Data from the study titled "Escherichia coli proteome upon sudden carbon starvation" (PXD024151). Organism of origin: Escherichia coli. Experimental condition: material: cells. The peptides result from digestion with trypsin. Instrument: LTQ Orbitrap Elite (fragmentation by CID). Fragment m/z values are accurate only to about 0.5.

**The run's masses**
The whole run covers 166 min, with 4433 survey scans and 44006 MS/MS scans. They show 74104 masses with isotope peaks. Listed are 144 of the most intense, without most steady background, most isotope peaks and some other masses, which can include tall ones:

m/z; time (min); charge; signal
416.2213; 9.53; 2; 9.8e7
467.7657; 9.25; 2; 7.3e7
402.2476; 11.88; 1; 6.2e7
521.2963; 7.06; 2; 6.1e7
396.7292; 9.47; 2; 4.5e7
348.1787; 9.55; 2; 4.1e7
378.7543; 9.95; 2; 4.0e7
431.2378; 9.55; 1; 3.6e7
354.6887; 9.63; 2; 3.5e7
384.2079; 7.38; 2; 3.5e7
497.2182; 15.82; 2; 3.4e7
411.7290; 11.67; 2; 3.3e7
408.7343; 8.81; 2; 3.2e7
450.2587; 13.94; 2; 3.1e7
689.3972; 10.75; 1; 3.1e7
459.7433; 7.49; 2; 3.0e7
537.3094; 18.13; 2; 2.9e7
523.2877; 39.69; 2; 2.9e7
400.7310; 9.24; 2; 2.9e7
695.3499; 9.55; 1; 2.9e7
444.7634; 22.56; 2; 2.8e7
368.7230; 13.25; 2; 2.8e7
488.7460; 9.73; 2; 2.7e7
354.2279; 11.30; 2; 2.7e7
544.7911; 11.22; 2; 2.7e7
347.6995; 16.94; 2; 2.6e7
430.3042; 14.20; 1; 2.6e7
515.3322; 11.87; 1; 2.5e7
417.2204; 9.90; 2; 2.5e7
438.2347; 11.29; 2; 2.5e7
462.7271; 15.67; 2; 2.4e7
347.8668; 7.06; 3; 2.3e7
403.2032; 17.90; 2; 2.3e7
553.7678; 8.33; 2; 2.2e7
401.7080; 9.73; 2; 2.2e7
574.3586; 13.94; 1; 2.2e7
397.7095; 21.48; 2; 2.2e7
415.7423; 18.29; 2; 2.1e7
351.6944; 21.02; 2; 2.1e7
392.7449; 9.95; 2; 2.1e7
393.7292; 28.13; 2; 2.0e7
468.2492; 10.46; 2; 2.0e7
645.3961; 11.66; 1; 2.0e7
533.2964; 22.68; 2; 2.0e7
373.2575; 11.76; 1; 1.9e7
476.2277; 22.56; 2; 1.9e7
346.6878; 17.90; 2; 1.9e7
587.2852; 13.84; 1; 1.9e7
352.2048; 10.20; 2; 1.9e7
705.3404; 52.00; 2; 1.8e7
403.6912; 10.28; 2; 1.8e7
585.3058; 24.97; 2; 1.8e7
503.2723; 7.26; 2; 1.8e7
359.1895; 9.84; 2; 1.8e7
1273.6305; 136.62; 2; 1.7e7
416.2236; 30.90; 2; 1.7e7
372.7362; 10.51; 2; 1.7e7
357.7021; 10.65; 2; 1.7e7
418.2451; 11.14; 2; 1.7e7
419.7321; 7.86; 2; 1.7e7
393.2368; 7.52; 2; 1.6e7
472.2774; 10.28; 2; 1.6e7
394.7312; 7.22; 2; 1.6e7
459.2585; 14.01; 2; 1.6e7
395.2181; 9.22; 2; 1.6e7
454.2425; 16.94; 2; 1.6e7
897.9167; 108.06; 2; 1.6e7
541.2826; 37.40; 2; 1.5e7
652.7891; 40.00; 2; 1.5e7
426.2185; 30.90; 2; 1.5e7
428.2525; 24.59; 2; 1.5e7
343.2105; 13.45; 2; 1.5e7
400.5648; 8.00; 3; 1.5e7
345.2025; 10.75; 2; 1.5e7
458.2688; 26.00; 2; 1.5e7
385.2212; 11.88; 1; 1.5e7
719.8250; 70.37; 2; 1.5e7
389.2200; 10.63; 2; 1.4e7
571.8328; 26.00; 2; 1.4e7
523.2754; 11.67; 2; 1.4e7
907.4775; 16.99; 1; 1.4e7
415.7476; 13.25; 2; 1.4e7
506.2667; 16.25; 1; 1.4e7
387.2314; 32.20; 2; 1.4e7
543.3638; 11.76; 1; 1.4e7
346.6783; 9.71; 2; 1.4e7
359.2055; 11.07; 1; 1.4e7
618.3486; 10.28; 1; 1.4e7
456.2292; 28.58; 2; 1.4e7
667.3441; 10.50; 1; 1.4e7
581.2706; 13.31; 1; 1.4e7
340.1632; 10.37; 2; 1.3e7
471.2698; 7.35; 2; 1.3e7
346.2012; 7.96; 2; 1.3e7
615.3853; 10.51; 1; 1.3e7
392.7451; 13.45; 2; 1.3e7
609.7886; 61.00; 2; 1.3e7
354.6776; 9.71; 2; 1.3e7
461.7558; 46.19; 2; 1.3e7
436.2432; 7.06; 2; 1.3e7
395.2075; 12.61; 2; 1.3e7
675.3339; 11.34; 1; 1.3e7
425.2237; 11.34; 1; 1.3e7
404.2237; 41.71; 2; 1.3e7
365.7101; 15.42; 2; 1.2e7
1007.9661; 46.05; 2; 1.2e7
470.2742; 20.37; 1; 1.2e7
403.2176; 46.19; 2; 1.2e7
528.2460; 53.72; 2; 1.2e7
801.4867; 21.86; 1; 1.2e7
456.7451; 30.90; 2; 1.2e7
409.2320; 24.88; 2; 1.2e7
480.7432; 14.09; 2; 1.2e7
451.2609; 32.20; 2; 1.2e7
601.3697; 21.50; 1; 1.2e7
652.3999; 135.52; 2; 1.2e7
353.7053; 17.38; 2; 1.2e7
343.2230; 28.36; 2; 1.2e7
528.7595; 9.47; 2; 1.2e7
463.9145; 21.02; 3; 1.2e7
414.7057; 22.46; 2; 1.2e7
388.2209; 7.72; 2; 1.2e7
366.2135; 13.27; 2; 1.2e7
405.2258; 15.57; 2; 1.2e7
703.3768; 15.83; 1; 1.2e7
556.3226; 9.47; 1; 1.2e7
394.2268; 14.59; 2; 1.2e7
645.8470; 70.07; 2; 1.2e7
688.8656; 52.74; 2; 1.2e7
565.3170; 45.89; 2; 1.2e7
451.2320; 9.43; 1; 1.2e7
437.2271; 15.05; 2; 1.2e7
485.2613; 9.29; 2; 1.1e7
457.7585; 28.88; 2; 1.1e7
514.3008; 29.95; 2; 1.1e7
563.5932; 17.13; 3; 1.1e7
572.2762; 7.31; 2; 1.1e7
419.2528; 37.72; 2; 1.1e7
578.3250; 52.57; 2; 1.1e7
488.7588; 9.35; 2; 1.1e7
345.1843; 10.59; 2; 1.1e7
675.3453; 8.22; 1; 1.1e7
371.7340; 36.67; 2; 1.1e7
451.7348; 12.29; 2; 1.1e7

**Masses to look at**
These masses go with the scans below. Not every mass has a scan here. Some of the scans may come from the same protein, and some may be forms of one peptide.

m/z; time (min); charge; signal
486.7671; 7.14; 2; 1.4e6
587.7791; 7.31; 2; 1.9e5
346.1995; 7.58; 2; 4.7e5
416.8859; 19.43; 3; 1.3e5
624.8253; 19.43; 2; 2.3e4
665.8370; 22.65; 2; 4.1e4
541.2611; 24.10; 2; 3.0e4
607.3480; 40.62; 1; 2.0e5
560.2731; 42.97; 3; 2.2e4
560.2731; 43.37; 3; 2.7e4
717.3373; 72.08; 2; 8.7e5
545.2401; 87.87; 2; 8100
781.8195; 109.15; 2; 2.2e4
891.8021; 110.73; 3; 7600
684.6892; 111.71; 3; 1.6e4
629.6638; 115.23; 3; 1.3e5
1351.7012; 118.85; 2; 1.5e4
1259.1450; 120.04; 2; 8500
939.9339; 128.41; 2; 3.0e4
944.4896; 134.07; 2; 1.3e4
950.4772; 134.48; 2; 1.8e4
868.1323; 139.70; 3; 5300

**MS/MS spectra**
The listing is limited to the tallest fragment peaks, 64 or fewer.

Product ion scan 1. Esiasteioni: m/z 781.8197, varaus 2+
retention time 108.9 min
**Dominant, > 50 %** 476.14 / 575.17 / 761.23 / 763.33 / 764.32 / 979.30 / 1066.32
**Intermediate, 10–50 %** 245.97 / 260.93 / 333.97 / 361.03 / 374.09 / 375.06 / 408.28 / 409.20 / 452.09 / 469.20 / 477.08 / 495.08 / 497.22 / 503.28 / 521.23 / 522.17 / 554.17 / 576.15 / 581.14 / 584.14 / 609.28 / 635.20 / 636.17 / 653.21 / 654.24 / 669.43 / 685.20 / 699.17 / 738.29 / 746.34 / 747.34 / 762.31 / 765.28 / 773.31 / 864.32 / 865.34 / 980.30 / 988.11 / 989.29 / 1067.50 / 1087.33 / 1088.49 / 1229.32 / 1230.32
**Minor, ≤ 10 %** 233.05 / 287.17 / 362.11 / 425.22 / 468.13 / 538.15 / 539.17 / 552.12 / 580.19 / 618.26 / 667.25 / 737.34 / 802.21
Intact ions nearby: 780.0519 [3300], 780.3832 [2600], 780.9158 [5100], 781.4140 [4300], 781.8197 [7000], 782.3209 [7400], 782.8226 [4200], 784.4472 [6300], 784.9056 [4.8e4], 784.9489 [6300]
Fragment ions: 245.97 is y2; 333.97 is b3; 361.03 is y3; 469.20 is a4; 476.14 is y4; 477.08 is y4 isotope; 497.22 is b4; 575.17 is y5; 576.15 is y5 isotope; 584.14 is b5; 699.17 is b6; 761.23 is y6; 762.31 is y6 isotope; 802.21 is b7; 864.32 is y7; 865.34 is y7 isotope; 979.30 is y8; 980.30 is y8 isotope; 988.11 is b8; 989.29 is b8 isotope; 1066.32 is y9; 1067.50 is y9 isotope; 1087.33 is b9; 1088.49 is b9 isotope; 1229.32 is y10; 1230.32 is y10 isotope
Best candidate: GFEYSDCWVDDAR
Confidence: 0.99
From: Aerobic glycerol-3-phosphate dehydrogenase (glpD, P13035)

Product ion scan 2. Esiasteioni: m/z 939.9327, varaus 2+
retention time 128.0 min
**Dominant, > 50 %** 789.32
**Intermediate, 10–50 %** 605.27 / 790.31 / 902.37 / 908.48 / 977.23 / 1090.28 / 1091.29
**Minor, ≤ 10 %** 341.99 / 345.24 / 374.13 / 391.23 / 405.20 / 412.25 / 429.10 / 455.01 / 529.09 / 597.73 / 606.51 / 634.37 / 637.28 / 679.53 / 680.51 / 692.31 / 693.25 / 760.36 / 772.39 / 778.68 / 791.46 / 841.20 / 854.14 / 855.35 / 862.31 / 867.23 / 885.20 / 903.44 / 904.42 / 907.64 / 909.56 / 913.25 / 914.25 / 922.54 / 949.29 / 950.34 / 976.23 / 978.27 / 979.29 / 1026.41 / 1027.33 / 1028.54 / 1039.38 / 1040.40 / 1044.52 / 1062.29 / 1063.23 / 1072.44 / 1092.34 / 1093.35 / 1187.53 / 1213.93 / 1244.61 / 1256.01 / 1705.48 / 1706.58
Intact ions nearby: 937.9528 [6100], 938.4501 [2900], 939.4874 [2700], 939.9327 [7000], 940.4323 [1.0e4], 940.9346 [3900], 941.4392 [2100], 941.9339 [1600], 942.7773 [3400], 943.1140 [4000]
Fragment ions: 605.27 is y5; 692.31 is y6; 693.25 is b6; 789.32 is y7; 790.31 is y7 isotope; 902.37 is y8; 903.44 is y8 isotope; 977.23 is b8; 978.27 is b8 isotope; 1039.38 is y9; 1040.40 is y9 isotope; 1062.29 is a9; 1090.28 is b9; 1091.29 is b9 isotope
Best candidate: [-17.0265]-QFFDDGM[+15.9949]HLPSPYGIR
Confidence: 0.99
From: Aerobic glycerol-3-phosphate dehydrogenase (glpD, P13035)

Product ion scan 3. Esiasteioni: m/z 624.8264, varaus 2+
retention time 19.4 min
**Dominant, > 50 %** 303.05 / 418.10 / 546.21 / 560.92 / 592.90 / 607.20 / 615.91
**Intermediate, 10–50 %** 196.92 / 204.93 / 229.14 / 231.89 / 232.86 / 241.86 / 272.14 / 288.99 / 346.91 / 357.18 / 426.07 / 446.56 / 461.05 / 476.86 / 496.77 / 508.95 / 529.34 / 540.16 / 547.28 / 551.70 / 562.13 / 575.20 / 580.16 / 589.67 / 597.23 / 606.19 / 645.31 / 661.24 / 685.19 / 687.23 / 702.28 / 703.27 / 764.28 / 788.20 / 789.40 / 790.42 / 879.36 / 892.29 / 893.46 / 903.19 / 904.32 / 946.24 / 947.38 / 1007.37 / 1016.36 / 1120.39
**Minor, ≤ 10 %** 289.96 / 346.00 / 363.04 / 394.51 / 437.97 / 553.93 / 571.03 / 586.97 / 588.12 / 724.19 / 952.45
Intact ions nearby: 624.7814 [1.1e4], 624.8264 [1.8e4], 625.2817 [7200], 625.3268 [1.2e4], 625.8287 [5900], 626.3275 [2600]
Fragment ions: 303.05 is y2; 357.18 is b4; 418.10 is y3; 446.56 is y8++; 546.21 is y4; 547.28 is y4 isotope; 551.70 is b11++ or y10-H2O++; 560.92 is y10++; 615.91 is parent-H2O++; 645.31 is y5; 685.19 is b8-H2O; 702.28 is y6; 789.40 is y7; 790.42 is y7 isotope; 892.29 is y8; 893.46 is y8 isotope; 946.24 is b10; 947.38 is b10 isotope; 1007.37 is y9; 1120.39 is y10
Best candidate: GALDCSGVKDRK
Confidence: 0.99
From: Small ribosomal subunit protein uS12 (rpsL, P0A7S5)

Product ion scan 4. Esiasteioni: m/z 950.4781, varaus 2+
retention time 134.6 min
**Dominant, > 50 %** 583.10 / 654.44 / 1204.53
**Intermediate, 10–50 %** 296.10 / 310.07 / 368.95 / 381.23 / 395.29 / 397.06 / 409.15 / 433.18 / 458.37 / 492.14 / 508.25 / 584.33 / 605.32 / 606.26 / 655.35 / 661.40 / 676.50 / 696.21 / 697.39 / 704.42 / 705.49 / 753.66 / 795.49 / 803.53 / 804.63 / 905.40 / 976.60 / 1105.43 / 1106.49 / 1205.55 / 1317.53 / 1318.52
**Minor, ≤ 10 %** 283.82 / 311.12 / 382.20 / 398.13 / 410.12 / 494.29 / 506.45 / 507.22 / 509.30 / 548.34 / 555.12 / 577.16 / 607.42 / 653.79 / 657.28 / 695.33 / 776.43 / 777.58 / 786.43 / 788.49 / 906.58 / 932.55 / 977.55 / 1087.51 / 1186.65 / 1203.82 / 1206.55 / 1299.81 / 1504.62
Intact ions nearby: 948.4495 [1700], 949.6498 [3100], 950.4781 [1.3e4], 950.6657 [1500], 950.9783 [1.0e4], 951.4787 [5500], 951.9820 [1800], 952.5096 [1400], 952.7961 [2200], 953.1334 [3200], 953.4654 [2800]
Fragment ions: 397.06 is b4; 398.13 is b4 isotope; 433.18 is y4; 548.34 is y5; 555.12 is a5; 583.10 is b5; 661.40 is y6; 696.21 is b6; 697.39 is b6 isotope; 776.43 is y7; 795.49 is b7; 905.40 is y8; 906.58 is y8 isotope; 976.60 is y9; 977.55 is y9 isotope; 1087.51 is y10-H2O; 1105.43 is y10; 1106.49 is y10 isotope; 1186.65 is y11-H2O; 1204.53 is y11; 1205.55 is y11 isotope; 1317.53 is y12; 1318.52 is y12 isotope
Best candidate: EN[-17.0265]GLWIVEAEDIDTGKK
Confidence: 0.70
Other contenders: none of these [0.30]
From: Aerobic glycerol-3-phosphate dehydrogenase (glpD, P13035), if the peptide is right

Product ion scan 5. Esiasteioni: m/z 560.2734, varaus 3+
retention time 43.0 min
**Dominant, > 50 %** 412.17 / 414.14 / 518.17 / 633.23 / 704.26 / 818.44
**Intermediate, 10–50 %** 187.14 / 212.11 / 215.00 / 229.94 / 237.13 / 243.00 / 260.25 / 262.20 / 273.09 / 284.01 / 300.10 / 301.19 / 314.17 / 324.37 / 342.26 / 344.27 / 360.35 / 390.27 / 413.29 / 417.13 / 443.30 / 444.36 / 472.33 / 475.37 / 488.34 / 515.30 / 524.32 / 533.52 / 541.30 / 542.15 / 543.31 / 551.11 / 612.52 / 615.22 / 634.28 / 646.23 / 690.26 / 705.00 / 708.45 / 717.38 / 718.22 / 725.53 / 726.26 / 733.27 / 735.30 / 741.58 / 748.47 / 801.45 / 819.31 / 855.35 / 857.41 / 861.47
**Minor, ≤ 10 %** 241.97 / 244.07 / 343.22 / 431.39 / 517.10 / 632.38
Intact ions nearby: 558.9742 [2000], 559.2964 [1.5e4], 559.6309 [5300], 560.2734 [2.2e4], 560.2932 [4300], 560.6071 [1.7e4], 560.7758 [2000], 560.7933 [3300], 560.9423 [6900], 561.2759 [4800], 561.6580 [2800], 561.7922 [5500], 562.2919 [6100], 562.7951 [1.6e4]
Fragment ions: 212.11 is b2-H2O; 229.94 is b2; 262.20 is y2; 390.27 is y3; 431.39 is b7++; 488.34 is b8++; 518.17 is y4; 633.23 is y5; 634.28 is y5 isotope; 704.26 is y6; 725.53 is y12++; 748.47 is b6; 818.44 is y7; 819.31 is y7 isotope; 861.47 is b7
Best candidate: TKQGM[+15.9949]WLNADQQSR
Confidence: 0.99
From: Aerobic glycerol-3-phosphate dehydrogenase (glpD, P13035)

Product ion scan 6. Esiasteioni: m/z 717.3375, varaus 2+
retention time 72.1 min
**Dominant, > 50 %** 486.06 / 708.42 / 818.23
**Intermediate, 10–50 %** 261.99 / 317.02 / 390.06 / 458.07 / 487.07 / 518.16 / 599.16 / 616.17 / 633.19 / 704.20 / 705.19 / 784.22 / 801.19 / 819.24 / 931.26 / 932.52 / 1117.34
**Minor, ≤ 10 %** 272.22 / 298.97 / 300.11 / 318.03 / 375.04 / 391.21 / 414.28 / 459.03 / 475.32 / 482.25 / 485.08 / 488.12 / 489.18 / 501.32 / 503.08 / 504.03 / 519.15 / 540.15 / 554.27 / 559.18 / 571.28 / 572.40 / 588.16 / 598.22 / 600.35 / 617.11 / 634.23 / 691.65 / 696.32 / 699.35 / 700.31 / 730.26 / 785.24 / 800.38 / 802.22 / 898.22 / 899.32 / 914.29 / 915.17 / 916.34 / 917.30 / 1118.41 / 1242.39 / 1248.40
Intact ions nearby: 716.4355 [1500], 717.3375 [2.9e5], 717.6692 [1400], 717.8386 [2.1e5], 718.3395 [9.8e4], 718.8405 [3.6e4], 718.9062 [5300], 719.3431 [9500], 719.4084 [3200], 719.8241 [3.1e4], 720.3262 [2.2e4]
Relative to scan 5, this peptide measures about 245.14 Da lighter. Shared peaks include scan 5's y2, y3, y4, y5, y6 and y7. Moved by the same mass: that scan's b6 to 503.08 (b4 here), b7 to 616.17 (b5 here).
Fragment ions: 261.99 is y2; 298.97 is b3-H2O; 300.11 is b3-NH3; 317.02 is b3; 390.06 is y3; 391.21 is y3 isotope; 485.08 is b4-H2O; 486.06 is b4-NH3; 487.07 is b4-NH3 isotope; 503.08 is b4; 504.03 is b4 isotope; 518.16 is y4; 519.15 is y4 isotope; 559.18 is y9++; 588.16 is a5; 598.22 is b5-H2O; 599.16 is b5-NH3; 600.35 is b5-NH3 isotope; 616.17 is b5; 617.11 is b5 isotope; 633.19 is y5; 634.23 is y5 isotope; 704.20 is y6; 705.19 is y6 isotope; 708.42 is parent-H2O++; 730.26 is b6; 784.22 is b7-NH3; 785.24 is b7-NH3 isotope; 800.38 is y7-H2O; 801.19 is b7 or y7-NH3; 818.23 is y7; 819.24 is y7 isotope; 898.22 is b8-H2O; 914.29 is y8-NH3; 915.17 is y8-NH3 isotope; 916.34 is b8; 917.30 is b8 isotope; 931.26 is y8; 1117.34 is y9; 1118.41 is y9 isotope; 1242.39 is b11-NH3; 1248.40 is y10
Best candidate: QGMWLNADQQSR
Confidence: 0.99
From: Aerobic glycerol-3-phosphate dehydrogenase (glpD, P13035)

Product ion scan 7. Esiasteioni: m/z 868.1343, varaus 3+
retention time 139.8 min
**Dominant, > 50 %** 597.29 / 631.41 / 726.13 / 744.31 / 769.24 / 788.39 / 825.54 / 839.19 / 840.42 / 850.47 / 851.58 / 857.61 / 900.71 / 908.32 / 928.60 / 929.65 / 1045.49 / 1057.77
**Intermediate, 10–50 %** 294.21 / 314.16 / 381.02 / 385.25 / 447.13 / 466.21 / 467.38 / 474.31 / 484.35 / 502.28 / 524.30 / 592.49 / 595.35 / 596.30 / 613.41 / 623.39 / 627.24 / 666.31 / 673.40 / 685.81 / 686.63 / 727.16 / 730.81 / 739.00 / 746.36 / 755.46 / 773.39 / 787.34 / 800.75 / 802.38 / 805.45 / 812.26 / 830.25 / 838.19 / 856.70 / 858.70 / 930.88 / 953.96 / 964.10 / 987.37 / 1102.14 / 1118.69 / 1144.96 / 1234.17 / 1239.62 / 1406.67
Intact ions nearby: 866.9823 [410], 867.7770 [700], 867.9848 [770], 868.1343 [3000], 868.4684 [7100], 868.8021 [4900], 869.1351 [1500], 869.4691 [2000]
Fragment ions: 294.21 is y2; 314.16 is b3; 502.28 is b5; 592.49 is y5; 613.41 is b6-H2O; 631.41 is b6; 744.31 is b7; 773.39 is y14++; 838.19 is y15++; 857.61 is b8; 858.70 is b8 isotope; 928.60 is b9; 1045.49 is y9; 1057.77 is b10; 1144.96 is y21++
Best candidate: ALESTELLAENSADLPKDIVAQFK
Confidence: 0.90
From: Miniconductance mechanosensitive channel MscM (mscM, P39285)

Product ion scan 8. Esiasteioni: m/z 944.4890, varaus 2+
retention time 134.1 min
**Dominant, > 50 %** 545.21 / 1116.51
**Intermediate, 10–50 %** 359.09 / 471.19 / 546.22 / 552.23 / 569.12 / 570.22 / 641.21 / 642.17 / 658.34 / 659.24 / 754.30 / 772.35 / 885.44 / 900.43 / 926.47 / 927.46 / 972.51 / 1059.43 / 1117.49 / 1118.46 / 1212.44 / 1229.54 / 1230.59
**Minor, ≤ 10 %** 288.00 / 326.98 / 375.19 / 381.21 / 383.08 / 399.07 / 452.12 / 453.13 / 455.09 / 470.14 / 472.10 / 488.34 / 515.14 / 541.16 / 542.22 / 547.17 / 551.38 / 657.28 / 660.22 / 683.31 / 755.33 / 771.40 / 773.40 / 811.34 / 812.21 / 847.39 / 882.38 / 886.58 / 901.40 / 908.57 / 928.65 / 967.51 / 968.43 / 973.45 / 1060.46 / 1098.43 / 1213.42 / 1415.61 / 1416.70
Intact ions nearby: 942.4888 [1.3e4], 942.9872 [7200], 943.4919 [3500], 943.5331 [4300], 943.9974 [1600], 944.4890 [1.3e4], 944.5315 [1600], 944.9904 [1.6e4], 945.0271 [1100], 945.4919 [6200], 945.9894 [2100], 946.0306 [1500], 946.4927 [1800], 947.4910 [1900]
Fragment ions: 288.00 is y2; 326.98 is b3-H2O; 359.09 is y3; 455.09 is b4-H2O; 470.14 is y4-H2O; 471.19 is y4-NH3; 472.10 is y4-NH3 isotope; 488.34 is y4; 545.21 is y5; 641.21 is b5-H2O; 658.34 is y6; 659.24 is b5; 660.22 is b5 isotope; 754.30 is b6-H2O; 771.40 is y7; 772.35 is b6; 773.40 is b6 isotope; 811.34 is b7-H2O; 885.44 is y8; 886.58 is y8 isotope; 972.51 is y9; 973.45 is y9 isotope; 1059.43 is y10; 1060.46 is y10 isotope; 1116.51 is y11; 1212.44 is b11-H2O; 1213.42 is b11-H2O isotope; 1229.54 is y12; 1230.59 is b11; 1415.61 is y13; 1416.70 is y13 isotope
Best candidate: EQSQWLGSSNLLGEALR
Confidence: 0.99
From: Miniconductance mechanosensitive channel MscM (mscM, P39285)

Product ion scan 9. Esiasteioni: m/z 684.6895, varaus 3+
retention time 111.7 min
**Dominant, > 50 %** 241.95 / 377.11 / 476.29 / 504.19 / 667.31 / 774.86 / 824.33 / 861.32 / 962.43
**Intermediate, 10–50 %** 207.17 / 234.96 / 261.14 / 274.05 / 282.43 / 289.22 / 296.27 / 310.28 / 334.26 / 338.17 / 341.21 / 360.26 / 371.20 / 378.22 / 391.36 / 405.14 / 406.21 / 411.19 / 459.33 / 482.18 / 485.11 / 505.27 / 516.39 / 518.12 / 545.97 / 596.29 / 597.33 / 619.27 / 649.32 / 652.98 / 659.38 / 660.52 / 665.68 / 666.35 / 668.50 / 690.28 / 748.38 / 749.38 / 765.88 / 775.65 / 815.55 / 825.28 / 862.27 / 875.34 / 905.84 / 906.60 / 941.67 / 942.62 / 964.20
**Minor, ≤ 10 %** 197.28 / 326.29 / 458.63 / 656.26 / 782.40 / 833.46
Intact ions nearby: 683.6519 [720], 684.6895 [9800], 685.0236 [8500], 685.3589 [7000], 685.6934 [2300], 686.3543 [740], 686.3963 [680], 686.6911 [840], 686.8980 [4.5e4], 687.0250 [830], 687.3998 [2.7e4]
Fragment ions: 241.95 is b3; 338.17 is y2; 405.14 is b4; 406.21 is b4 isotope; 482.18 is b9++; 504.19 is b5; 505.27 is b5 isotope; 545.97 is y8++; 596.29 is y9++; 619.27 is b6; 652.98 is y10++; 748.38 is b7; 774.86 is y12++; 824.33 is y13++; 861.32 is b8; 862.27 is b8 isotope; 905.84 is y14++; 941.67 is y15++; 962.43 is b9
Best candidate: GLAYVDELTPEQIREYR
Confidence: 0.99
From: Glutamine--tRNA ligase (glnS, P00962)

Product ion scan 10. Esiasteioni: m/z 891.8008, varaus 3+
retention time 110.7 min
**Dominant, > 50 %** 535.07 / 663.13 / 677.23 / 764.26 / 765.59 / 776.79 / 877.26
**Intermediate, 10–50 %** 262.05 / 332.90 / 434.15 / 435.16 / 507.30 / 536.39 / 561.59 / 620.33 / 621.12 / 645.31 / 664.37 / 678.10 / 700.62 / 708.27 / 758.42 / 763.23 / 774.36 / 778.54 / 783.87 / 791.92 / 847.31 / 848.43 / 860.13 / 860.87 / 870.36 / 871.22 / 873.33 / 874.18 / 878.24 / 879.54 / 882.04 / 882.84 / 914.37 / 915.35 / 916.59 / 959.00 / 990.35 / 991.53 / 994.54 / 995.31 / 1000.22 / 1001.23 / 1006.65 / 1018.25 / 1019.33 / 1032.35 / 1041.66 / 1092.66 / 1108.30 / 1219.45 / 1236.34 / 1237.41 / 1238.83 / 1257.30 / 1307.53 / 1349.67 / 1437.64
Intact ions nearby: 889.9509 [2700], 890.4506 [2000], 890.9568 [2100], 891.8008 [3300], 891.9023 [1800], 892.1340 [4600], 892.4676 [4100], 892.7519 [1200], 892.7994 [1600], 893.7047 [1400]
Fragment ions: 332.90 is y3; 535.07 is y5; 620.33 is b12++; 645.31 is y12-H2O++ or y6-H2O; 663.13 is y6; 774.36 is b15-H2O++; 783.87 is b15++; 847.31 is y8; 914.37 is b9; 915.35 is b9 isotope; 994.54 is y9 or b10-NH3; 1108.30 is y10; 1219.45 is y11-NH3; 1236.34 is y11; 1307.53 is y12; 1437.64 is b14
Best candidate: RLGTLTGNTPLNQAQNFALQSDSAR
Confidence: 0.90
From: Miniconductance mechanosensitive channel MscM (mscM, P39285)

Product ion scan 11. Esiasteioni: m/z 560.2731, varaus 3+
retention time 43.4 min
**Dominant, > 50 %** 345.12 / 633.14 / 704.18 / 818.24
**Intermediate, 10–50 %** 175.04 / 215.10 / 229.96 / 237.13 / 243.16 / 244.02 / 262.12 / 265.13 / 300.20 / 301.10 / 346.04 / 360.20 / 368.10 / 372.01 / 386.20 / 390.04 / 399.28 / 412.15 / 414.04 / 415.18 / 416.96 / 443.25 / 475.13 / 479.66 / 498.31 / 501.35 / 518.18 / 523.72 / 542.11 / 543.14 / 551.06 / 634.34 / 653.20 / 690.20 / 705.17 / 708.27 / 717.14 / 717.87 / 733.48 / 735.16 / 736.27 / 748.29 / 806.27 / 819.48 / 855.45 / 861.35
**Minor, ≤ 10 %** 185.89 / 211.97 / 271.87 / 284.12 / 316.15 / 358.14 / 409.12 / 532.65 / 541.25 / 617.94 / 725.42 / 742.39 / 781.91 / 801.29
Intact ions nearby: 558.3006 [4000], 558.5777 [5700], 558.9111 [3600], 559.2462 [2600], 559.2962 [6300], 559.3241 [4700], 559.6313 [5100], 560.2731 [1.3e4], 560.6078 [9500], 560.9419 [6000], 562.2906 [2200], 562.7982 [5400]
Same precursor as scan 5 and at about the same time. The peaks in common include that scan's b7, y2, y3, y4, y5, y6, y7 and y12++.
Fragment ions: 175.04 is y1; 211.97 is b2-H2O; 229.96 is b2; 262.12 is y2; 358.14 is b3; 390.04 is y3; 518.18 is y4; 523.72 is b9++; 633.14 is y5; 704.18 is y6; 705.17 is y6 isotope; 725.42 is y12++; 748.29 is b6; 818.24 is y7; 861.35 is b7
Best candidate: TKQGM[+15.9949]WLNADQQSR
Confidence: 0.99
From: Aerobic glycerol-3-phosphate dehydrogenase (glpD, P13035)

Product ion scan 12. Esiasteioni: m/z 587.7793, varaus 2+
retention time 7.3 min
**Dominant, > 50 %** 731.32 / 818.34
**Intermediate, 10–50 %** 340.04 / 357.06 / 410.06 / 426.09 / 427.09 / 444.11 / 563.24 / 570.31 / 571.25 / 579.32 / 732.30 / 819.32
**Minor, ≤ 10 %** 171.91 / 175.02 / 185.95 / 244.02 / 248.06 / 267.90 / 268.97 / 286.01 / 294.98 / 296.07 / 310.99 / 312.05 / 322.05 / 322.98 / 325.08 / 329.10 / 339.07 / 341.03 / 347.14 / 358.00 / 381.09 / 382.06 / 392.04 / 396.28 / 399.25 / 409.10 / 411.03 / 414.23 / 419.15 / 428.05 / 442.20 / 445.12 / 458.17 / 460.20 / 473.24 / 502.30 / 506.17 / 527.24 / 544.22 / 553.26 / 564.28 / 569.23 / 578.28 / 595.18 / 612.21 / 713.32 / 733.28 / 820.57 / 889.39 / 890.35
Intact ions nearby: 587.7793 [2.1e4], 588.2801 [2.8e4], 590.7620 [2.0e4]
Fragment ions: 248.06 is y2; 268.97 is b3-NH3; 286.01 is b3; 329.10 is a4; 339.07 is b4-H2O; 340.04 is b4-NH3; 357.06 is b4; 358.00 is b4 isotope; 410.06 is y9++; 419.15 is y4; 426.09 is b5-H2O; 427.09 is b5-NH3; 428.05 is b5-NH3 isotope; 444.11 is b5; 506.17 is y5; 563.24 is y6; 564.28 is y6 isotope; 595.18 is b7-NH3; 612.21 is b7; 713.32 is y8-H2O; 731.32 is y8; 732.30 is y8 isotope; 818.34 is y9; 819.32 is y9 isotope; 889.39 is y10; 890.35 is y10 isotope
Best candidate: GNNASPAGSGNTK
Confidence: 0.99
From: Tol-Pal system protein TolA (tolA, P19934)

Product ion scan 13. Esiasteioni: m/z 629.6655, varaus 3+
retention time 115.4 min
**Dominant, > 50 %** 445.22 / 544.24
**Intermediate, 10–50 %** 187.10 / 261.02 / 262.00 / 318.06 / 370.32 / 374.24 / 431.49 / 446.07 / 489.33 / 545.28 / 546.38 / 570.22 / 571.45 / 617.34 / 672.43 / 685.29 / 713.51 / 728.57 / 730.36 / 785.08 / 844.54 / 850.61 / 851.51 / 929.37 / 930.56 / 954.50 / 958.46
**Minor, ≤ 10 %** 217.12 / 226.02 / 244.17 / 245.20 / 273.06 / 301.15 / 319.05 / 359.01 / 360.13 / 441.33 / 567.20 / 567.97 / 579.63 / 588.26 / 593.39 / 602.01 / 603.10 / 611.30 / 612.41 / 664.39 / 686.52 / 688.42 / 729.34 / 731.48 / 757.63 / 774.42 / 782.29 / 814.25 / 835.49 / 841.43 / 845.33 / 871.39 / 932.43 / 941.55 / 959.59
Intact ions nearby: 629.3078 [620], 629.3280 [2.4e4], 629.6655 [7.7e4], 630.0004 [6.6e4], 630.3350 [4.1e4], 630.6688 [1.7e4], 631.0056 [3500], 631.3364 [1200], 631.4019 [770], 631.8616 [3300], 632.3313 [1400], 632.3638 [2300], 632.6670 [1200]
Fragment ions: 187.10 is b2; 244.17 is y2-H2O; 318.06 is b3; 489.33 is y4; 617.34 is y5 or b6; 688.42 is y6; 728.57 is y13++; 785.08 is y14++; 835.49 is y7; 841.43 is b8; 850.61 is y15++; 932.43 is y8; 954.50 is b9
Best candidate: SVMIDASHLPFAQNISR selected as M+1
Confidence: 0.90
From: D-tagatose-1,6-bisphosphate aldolase subunit GatY (gatY, Q8X4R2)

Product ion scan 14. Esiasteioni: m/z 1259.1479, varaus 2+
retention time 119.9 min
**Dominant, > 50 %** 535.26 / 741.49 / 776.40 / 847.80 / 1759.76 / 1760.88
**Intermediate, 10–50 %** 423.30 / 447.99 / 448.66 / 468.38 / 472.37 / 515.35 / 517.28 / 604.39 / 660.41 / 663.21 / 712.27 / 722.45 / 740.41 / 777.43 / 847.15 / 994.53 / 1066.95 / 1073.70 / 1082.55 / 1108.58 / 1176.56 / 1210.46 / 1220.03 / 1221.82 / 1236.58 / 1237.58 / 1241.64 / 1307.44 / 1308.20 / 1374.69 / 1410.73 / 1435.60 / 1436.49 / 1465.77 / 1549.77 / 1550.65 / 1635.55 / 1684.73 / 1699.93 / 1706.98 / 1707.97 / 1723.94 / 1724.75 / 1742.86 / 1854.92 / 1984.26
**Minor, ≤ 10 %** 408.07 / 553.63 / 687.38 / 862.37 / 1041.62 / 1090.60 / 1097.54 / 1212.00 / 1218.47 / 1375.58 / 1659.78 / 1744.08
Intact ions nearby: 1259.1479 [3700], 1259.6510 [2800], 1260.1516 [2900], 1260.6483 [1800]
Compared with scan 10, the neutral mass is about 156.10 Da lighter. Recurring here: that scan's y5, y6, y10, y11 and y12.
Fragment ions: 468.38 is b5-H2O; 515.35 is a6; 517.28 is y5-H2O; 535.26 is y5; 663.21 is y6; 740.41 is b8-H2O; 741.49 is b8-NH3; 776.40 is y7; 777.43 is y7 isotope; 994.53 is y9; 1066.95 is y20++; 1082.55 is b11; 1090.60 is y10-H2O; 1108.58 is y10; 1236.58 is y11; 1237.58 is y11 isotope; 1307.44 is y12; 1435.60 is y13; 1436.49 is y13 isotope; 1549.77 is y14; 1550.65 is y14 isotope; 1723.94 is b17-H2O; 1724.75 is b17-H2O isotope; 1742.86 is y16-NH3; 1759.76 is y16; 1760.88 is y16 isotope; 1854.92 is b18
Best candidate: LGTLTGNTPLNQAQNFALQSDSAR
Confidence: 0.99
From: Miniconductance mechanosensitive channel MscM (mscM, P39285)

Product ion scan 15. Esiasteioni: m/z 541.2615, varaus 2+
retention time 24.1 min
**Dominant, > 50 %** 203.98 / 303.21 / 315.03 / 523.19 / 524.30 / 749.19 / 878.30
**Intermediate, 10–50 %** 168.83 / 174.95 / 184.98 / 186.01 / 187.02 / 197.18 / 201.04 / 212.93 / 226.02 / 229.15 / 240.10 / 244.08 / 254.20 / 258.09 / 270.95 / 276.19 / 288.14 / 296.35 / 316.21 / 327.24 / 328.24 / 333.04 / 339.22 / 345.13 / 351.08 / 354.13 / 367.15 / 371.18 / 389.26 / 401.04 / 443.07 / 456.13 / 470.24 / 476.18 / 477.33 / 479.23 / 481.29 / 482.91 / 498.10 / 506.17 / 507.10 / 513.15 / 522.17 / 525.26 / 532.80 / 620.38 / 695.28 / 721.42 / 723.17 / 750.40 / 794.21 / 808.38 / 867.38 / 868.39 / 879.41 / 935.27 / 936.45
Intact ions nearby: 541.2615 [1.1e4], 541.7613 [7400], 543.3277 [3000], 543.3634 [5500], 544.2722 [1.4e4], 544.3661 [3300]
Fragment ions: 186.01 is y2-H2O; 203.98 is y2; 270.95 is b2-NH3; 288.14 is b2; 315.03 is y3-H2O; 333.04 is y3; 456.13 is b5-NH3; 723.17 is y7; 749.19 is b7; 794.21 is y8; 878.30 is b8; 879.41 is b8 isotope; 935.27 is b9; 936.45 is b9 isotope
Best candidate: MRAGGFEEGK
Confidence: 0.99
From: Glutamine--tRNA ligase (glnS, P00962)

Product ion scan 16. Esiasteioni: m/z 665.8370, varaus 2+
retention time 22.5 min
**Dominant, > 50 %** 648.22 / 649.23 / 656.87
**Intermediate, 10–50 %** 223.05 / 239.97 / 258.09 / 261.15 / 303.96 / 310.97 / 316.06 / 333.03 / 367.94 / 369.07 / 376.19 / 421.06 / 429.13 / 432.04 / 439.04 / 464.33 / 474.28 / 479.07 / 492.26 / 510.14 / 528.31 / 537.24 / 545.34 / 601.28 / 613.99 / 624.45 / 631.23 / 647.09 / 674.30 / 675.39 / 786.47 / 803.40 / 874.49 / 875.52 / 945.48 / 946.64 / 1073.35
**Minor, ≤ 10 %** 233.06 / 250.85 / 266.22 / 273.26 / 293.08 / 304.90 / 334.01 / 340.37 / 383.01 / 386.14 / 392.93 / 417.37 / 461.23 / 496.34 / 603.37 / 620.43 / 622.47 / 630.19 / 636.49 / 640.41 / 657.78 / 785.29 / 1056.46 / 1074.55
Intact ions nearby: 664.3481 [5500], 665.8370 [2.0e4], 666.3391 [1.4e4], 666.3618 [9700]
Fragment ions: 239.97 is b2-H2O; 258.09 is b2; 367.94 is b3-H2O; 386.14 is b3; 429.13 is a4; 432.04 is y3; 439.04 is b4-H2O; 510.14 is b5-H2O; 537.24 is y9++; 545.34 is y4; 601.28 is y10++; 656.87 is parent-H2O++; 674.30 is y5; 675.39 is y5 isotope; 786.47 is b7 or y6-NH3; 803.40 is y6; 874.49 is y7; 875.52 is y7 isotope; 945.48 is y8; 946.64 is y8 isotope; 1056.46 is y9-NH3; 1073.35 is y9; 1074.55 is y9 isotope
Best candidate: EQQAAEELREK
Confidence: 0.99
From: Tol-Pal system protein TolA (tolA, P19934)

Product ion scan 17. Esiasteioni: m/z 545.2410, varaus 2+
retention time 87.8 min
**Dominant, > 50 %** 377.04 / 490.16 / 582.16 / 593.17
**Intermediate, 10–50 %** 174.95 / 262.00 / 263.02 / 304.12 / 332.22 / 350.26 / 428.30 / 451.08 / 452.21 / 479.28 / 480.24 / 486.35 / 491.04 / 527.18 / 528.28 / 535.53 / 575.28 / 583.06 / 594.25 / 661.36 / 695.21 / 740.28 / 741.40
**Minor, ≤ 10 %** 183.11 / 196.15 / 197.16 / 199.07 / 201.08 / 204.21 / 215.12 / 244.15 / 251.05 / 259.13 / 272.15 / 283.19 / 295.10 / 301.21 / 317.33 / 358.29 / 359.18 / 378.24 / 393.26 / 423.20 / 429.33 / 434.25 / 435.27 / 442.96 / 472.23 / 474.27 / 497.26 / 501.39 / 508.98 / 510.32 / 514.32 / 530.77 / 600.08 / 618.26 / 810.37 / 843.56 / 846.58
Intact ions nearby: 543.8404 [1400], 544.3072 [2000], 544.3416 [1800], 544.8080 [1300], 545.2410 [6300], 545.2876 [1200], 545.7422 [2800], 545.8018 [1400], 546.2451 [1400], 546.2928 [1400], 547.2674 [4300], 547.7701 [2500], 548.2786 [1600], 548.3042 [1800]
Fragment ions: 174.95 is y1; 262.00 is y2; 377.04 is y3; 378.24 is y3 isotope; 490.16 is y4; 491.04 is y4 isotope; 582.16 is b5-H2O; 583.06 is b5-H2O isotope; 593.17 is y5; 594.25 is y5 isotope; 600.08 is b5; 695.21 is b6-H2O; 740.28 is y6; 741.40 is y6 isotope
Best candidate: EGYFCLDSR
Confidence: 0.99
From: Glutamine--tRNA ligase (glnS, P00962)

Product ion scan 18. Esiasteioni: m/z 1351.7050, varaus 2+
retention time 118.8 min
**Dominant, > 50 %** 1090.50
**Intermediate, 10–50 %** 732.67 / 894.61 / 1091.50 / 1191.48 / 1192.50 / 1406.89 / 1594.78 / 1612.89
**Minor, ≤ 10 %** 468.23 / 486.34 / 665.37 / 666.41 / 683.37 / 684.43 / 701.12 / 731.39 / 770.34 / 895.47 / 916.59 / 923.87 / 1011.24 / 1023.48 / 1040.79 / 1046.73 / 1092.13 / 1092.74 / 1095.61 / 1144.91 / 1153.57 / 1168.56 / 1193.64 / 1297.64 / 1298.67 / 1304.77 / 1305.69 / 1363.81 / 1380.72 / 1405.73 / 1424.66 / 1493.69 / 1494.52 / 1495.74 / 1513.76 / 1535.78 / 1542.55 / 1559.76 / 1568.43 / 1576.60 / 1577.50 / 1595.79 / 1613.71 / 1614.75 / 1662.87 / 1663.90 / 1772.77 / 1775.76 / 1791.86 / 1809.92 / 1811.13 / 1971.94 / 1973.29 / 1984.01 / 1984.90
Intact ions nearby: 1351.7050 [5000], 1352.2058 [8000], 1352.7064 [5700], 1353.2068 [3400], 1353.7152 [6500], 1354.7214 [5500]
Fragment ions: 683.37 is b7-H2O; 701.12 is b7; 731.39 is y7; 770.34 is a8; 894.61 is y8; 895.47 is y8 isotope; 1023.48 is b10-NH3; 1090.50 is y10; 1091.50 is y10 isotope; 1095.61 is y20++; 1168.56 is b11; 1191.48 is y11; 1192.50 is y11 isotope; 1297.64 is b12; 1304.77 is y12; 1380.72 is b13-H2O; 1405.73 is y13; 1493.69 is b14-H2O; 1494.52 is b14-H2O isotope; 1594.78 is b15-H2O; 1612.89 is b15; 1613.71 is b15 isotope; 1662.87 is y15; 1663.90 is y15 isotope; 1791.86 is b17-NH3; 1971.94 is b18; 1984.01 is y18-H2O; 1984.90 is y18-NH3
Best candidate: VQGDLSTPELQETLTPVYPTTEGVK
Confidence: 0.90
From: ATP-dependent DNA helicase RecG (recG, P24230)

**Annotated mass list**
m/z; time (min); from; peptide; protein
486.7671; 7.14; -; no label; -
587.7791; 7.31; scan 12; GNNASPAGSGNTK; tolA
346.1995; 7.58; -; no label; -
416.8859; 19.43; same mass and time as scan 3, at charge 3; GALDCSGVKDRK; rpsL
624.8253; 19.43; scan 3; GALDCSGVKDRK; rpsL
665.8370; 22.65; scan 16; EQQAAEELREK; tolA
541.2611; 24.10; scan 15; MRAGGFEEGK; glnS
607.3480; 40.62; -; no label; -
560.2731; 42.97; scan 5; TKQGM[+15.9949]WLNADQQSR; glpD
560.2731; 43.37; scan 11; TKQGM[+15.9949]WLNADQQSR; glpD
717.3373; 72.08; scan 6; QGMWLNADQQSR; glpD
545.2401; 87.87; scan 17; EGYFCLDSR; glnS
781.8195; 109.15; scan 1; GFEYSDCWVDDAR; glpD
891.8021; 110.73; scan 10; RLGTLTGNTPLNQAQNFALQSDSAR; mscM
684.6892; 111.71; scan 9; GLAYVDELTPEQIREYR; glnS
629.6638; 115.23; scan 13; SVMIDASHLPFAQNISR selected as M+1; gatY
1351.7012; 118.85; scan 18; VQGDLSTPELQETLTPVYPTTEGVK; recG
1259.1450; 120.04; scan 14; LGTLTGNTPLNQAQNFALQSDSAR; mscM
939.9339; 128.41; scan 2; [-17.0265]-QFFDDGM[+15.9949]HLPSPYGIR; glpD
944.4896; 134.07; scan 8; EQSQWLGSSNLLGEALR; mscM
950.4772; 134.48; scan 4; EN[-17.0265]GLWIVEAEDIDTGKK (uncertain); glpD, if the peptide is right
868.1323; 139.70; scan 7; ALESTELLAENSADLPKDIVAQFK; mscM

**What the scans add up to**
- Scans 1, 2, 5, 6 and 11: 4 peptides of Aerobic glycerol-3-phosphate dehydrogenase (glpD, P13035). These scans cover residues 138-150, 212-227 and 471-484 of its 501 residues. Scan 4 may belong here too.
- Scans 7, 8, 10 and 14: 4 peptides of Miniconductance mechanosensitive channel MscM (mscM, P39285). These scans cover residues 158-182, 240-263 and 305-321 of its 1107 residues.
- Scans 9, 15 and 17: 3 peptides of Glutamine--tRNA ligase (glnS, P00962). These scans cover residues 118-134, 161-170 and 522-530 of its 554 residues.
- Scans 12 and 16: 2 peptides of Tol-Pal system protein TolA (tolA, P19934). These scans cover residues 85-95 and 316-328 of its 421 residues.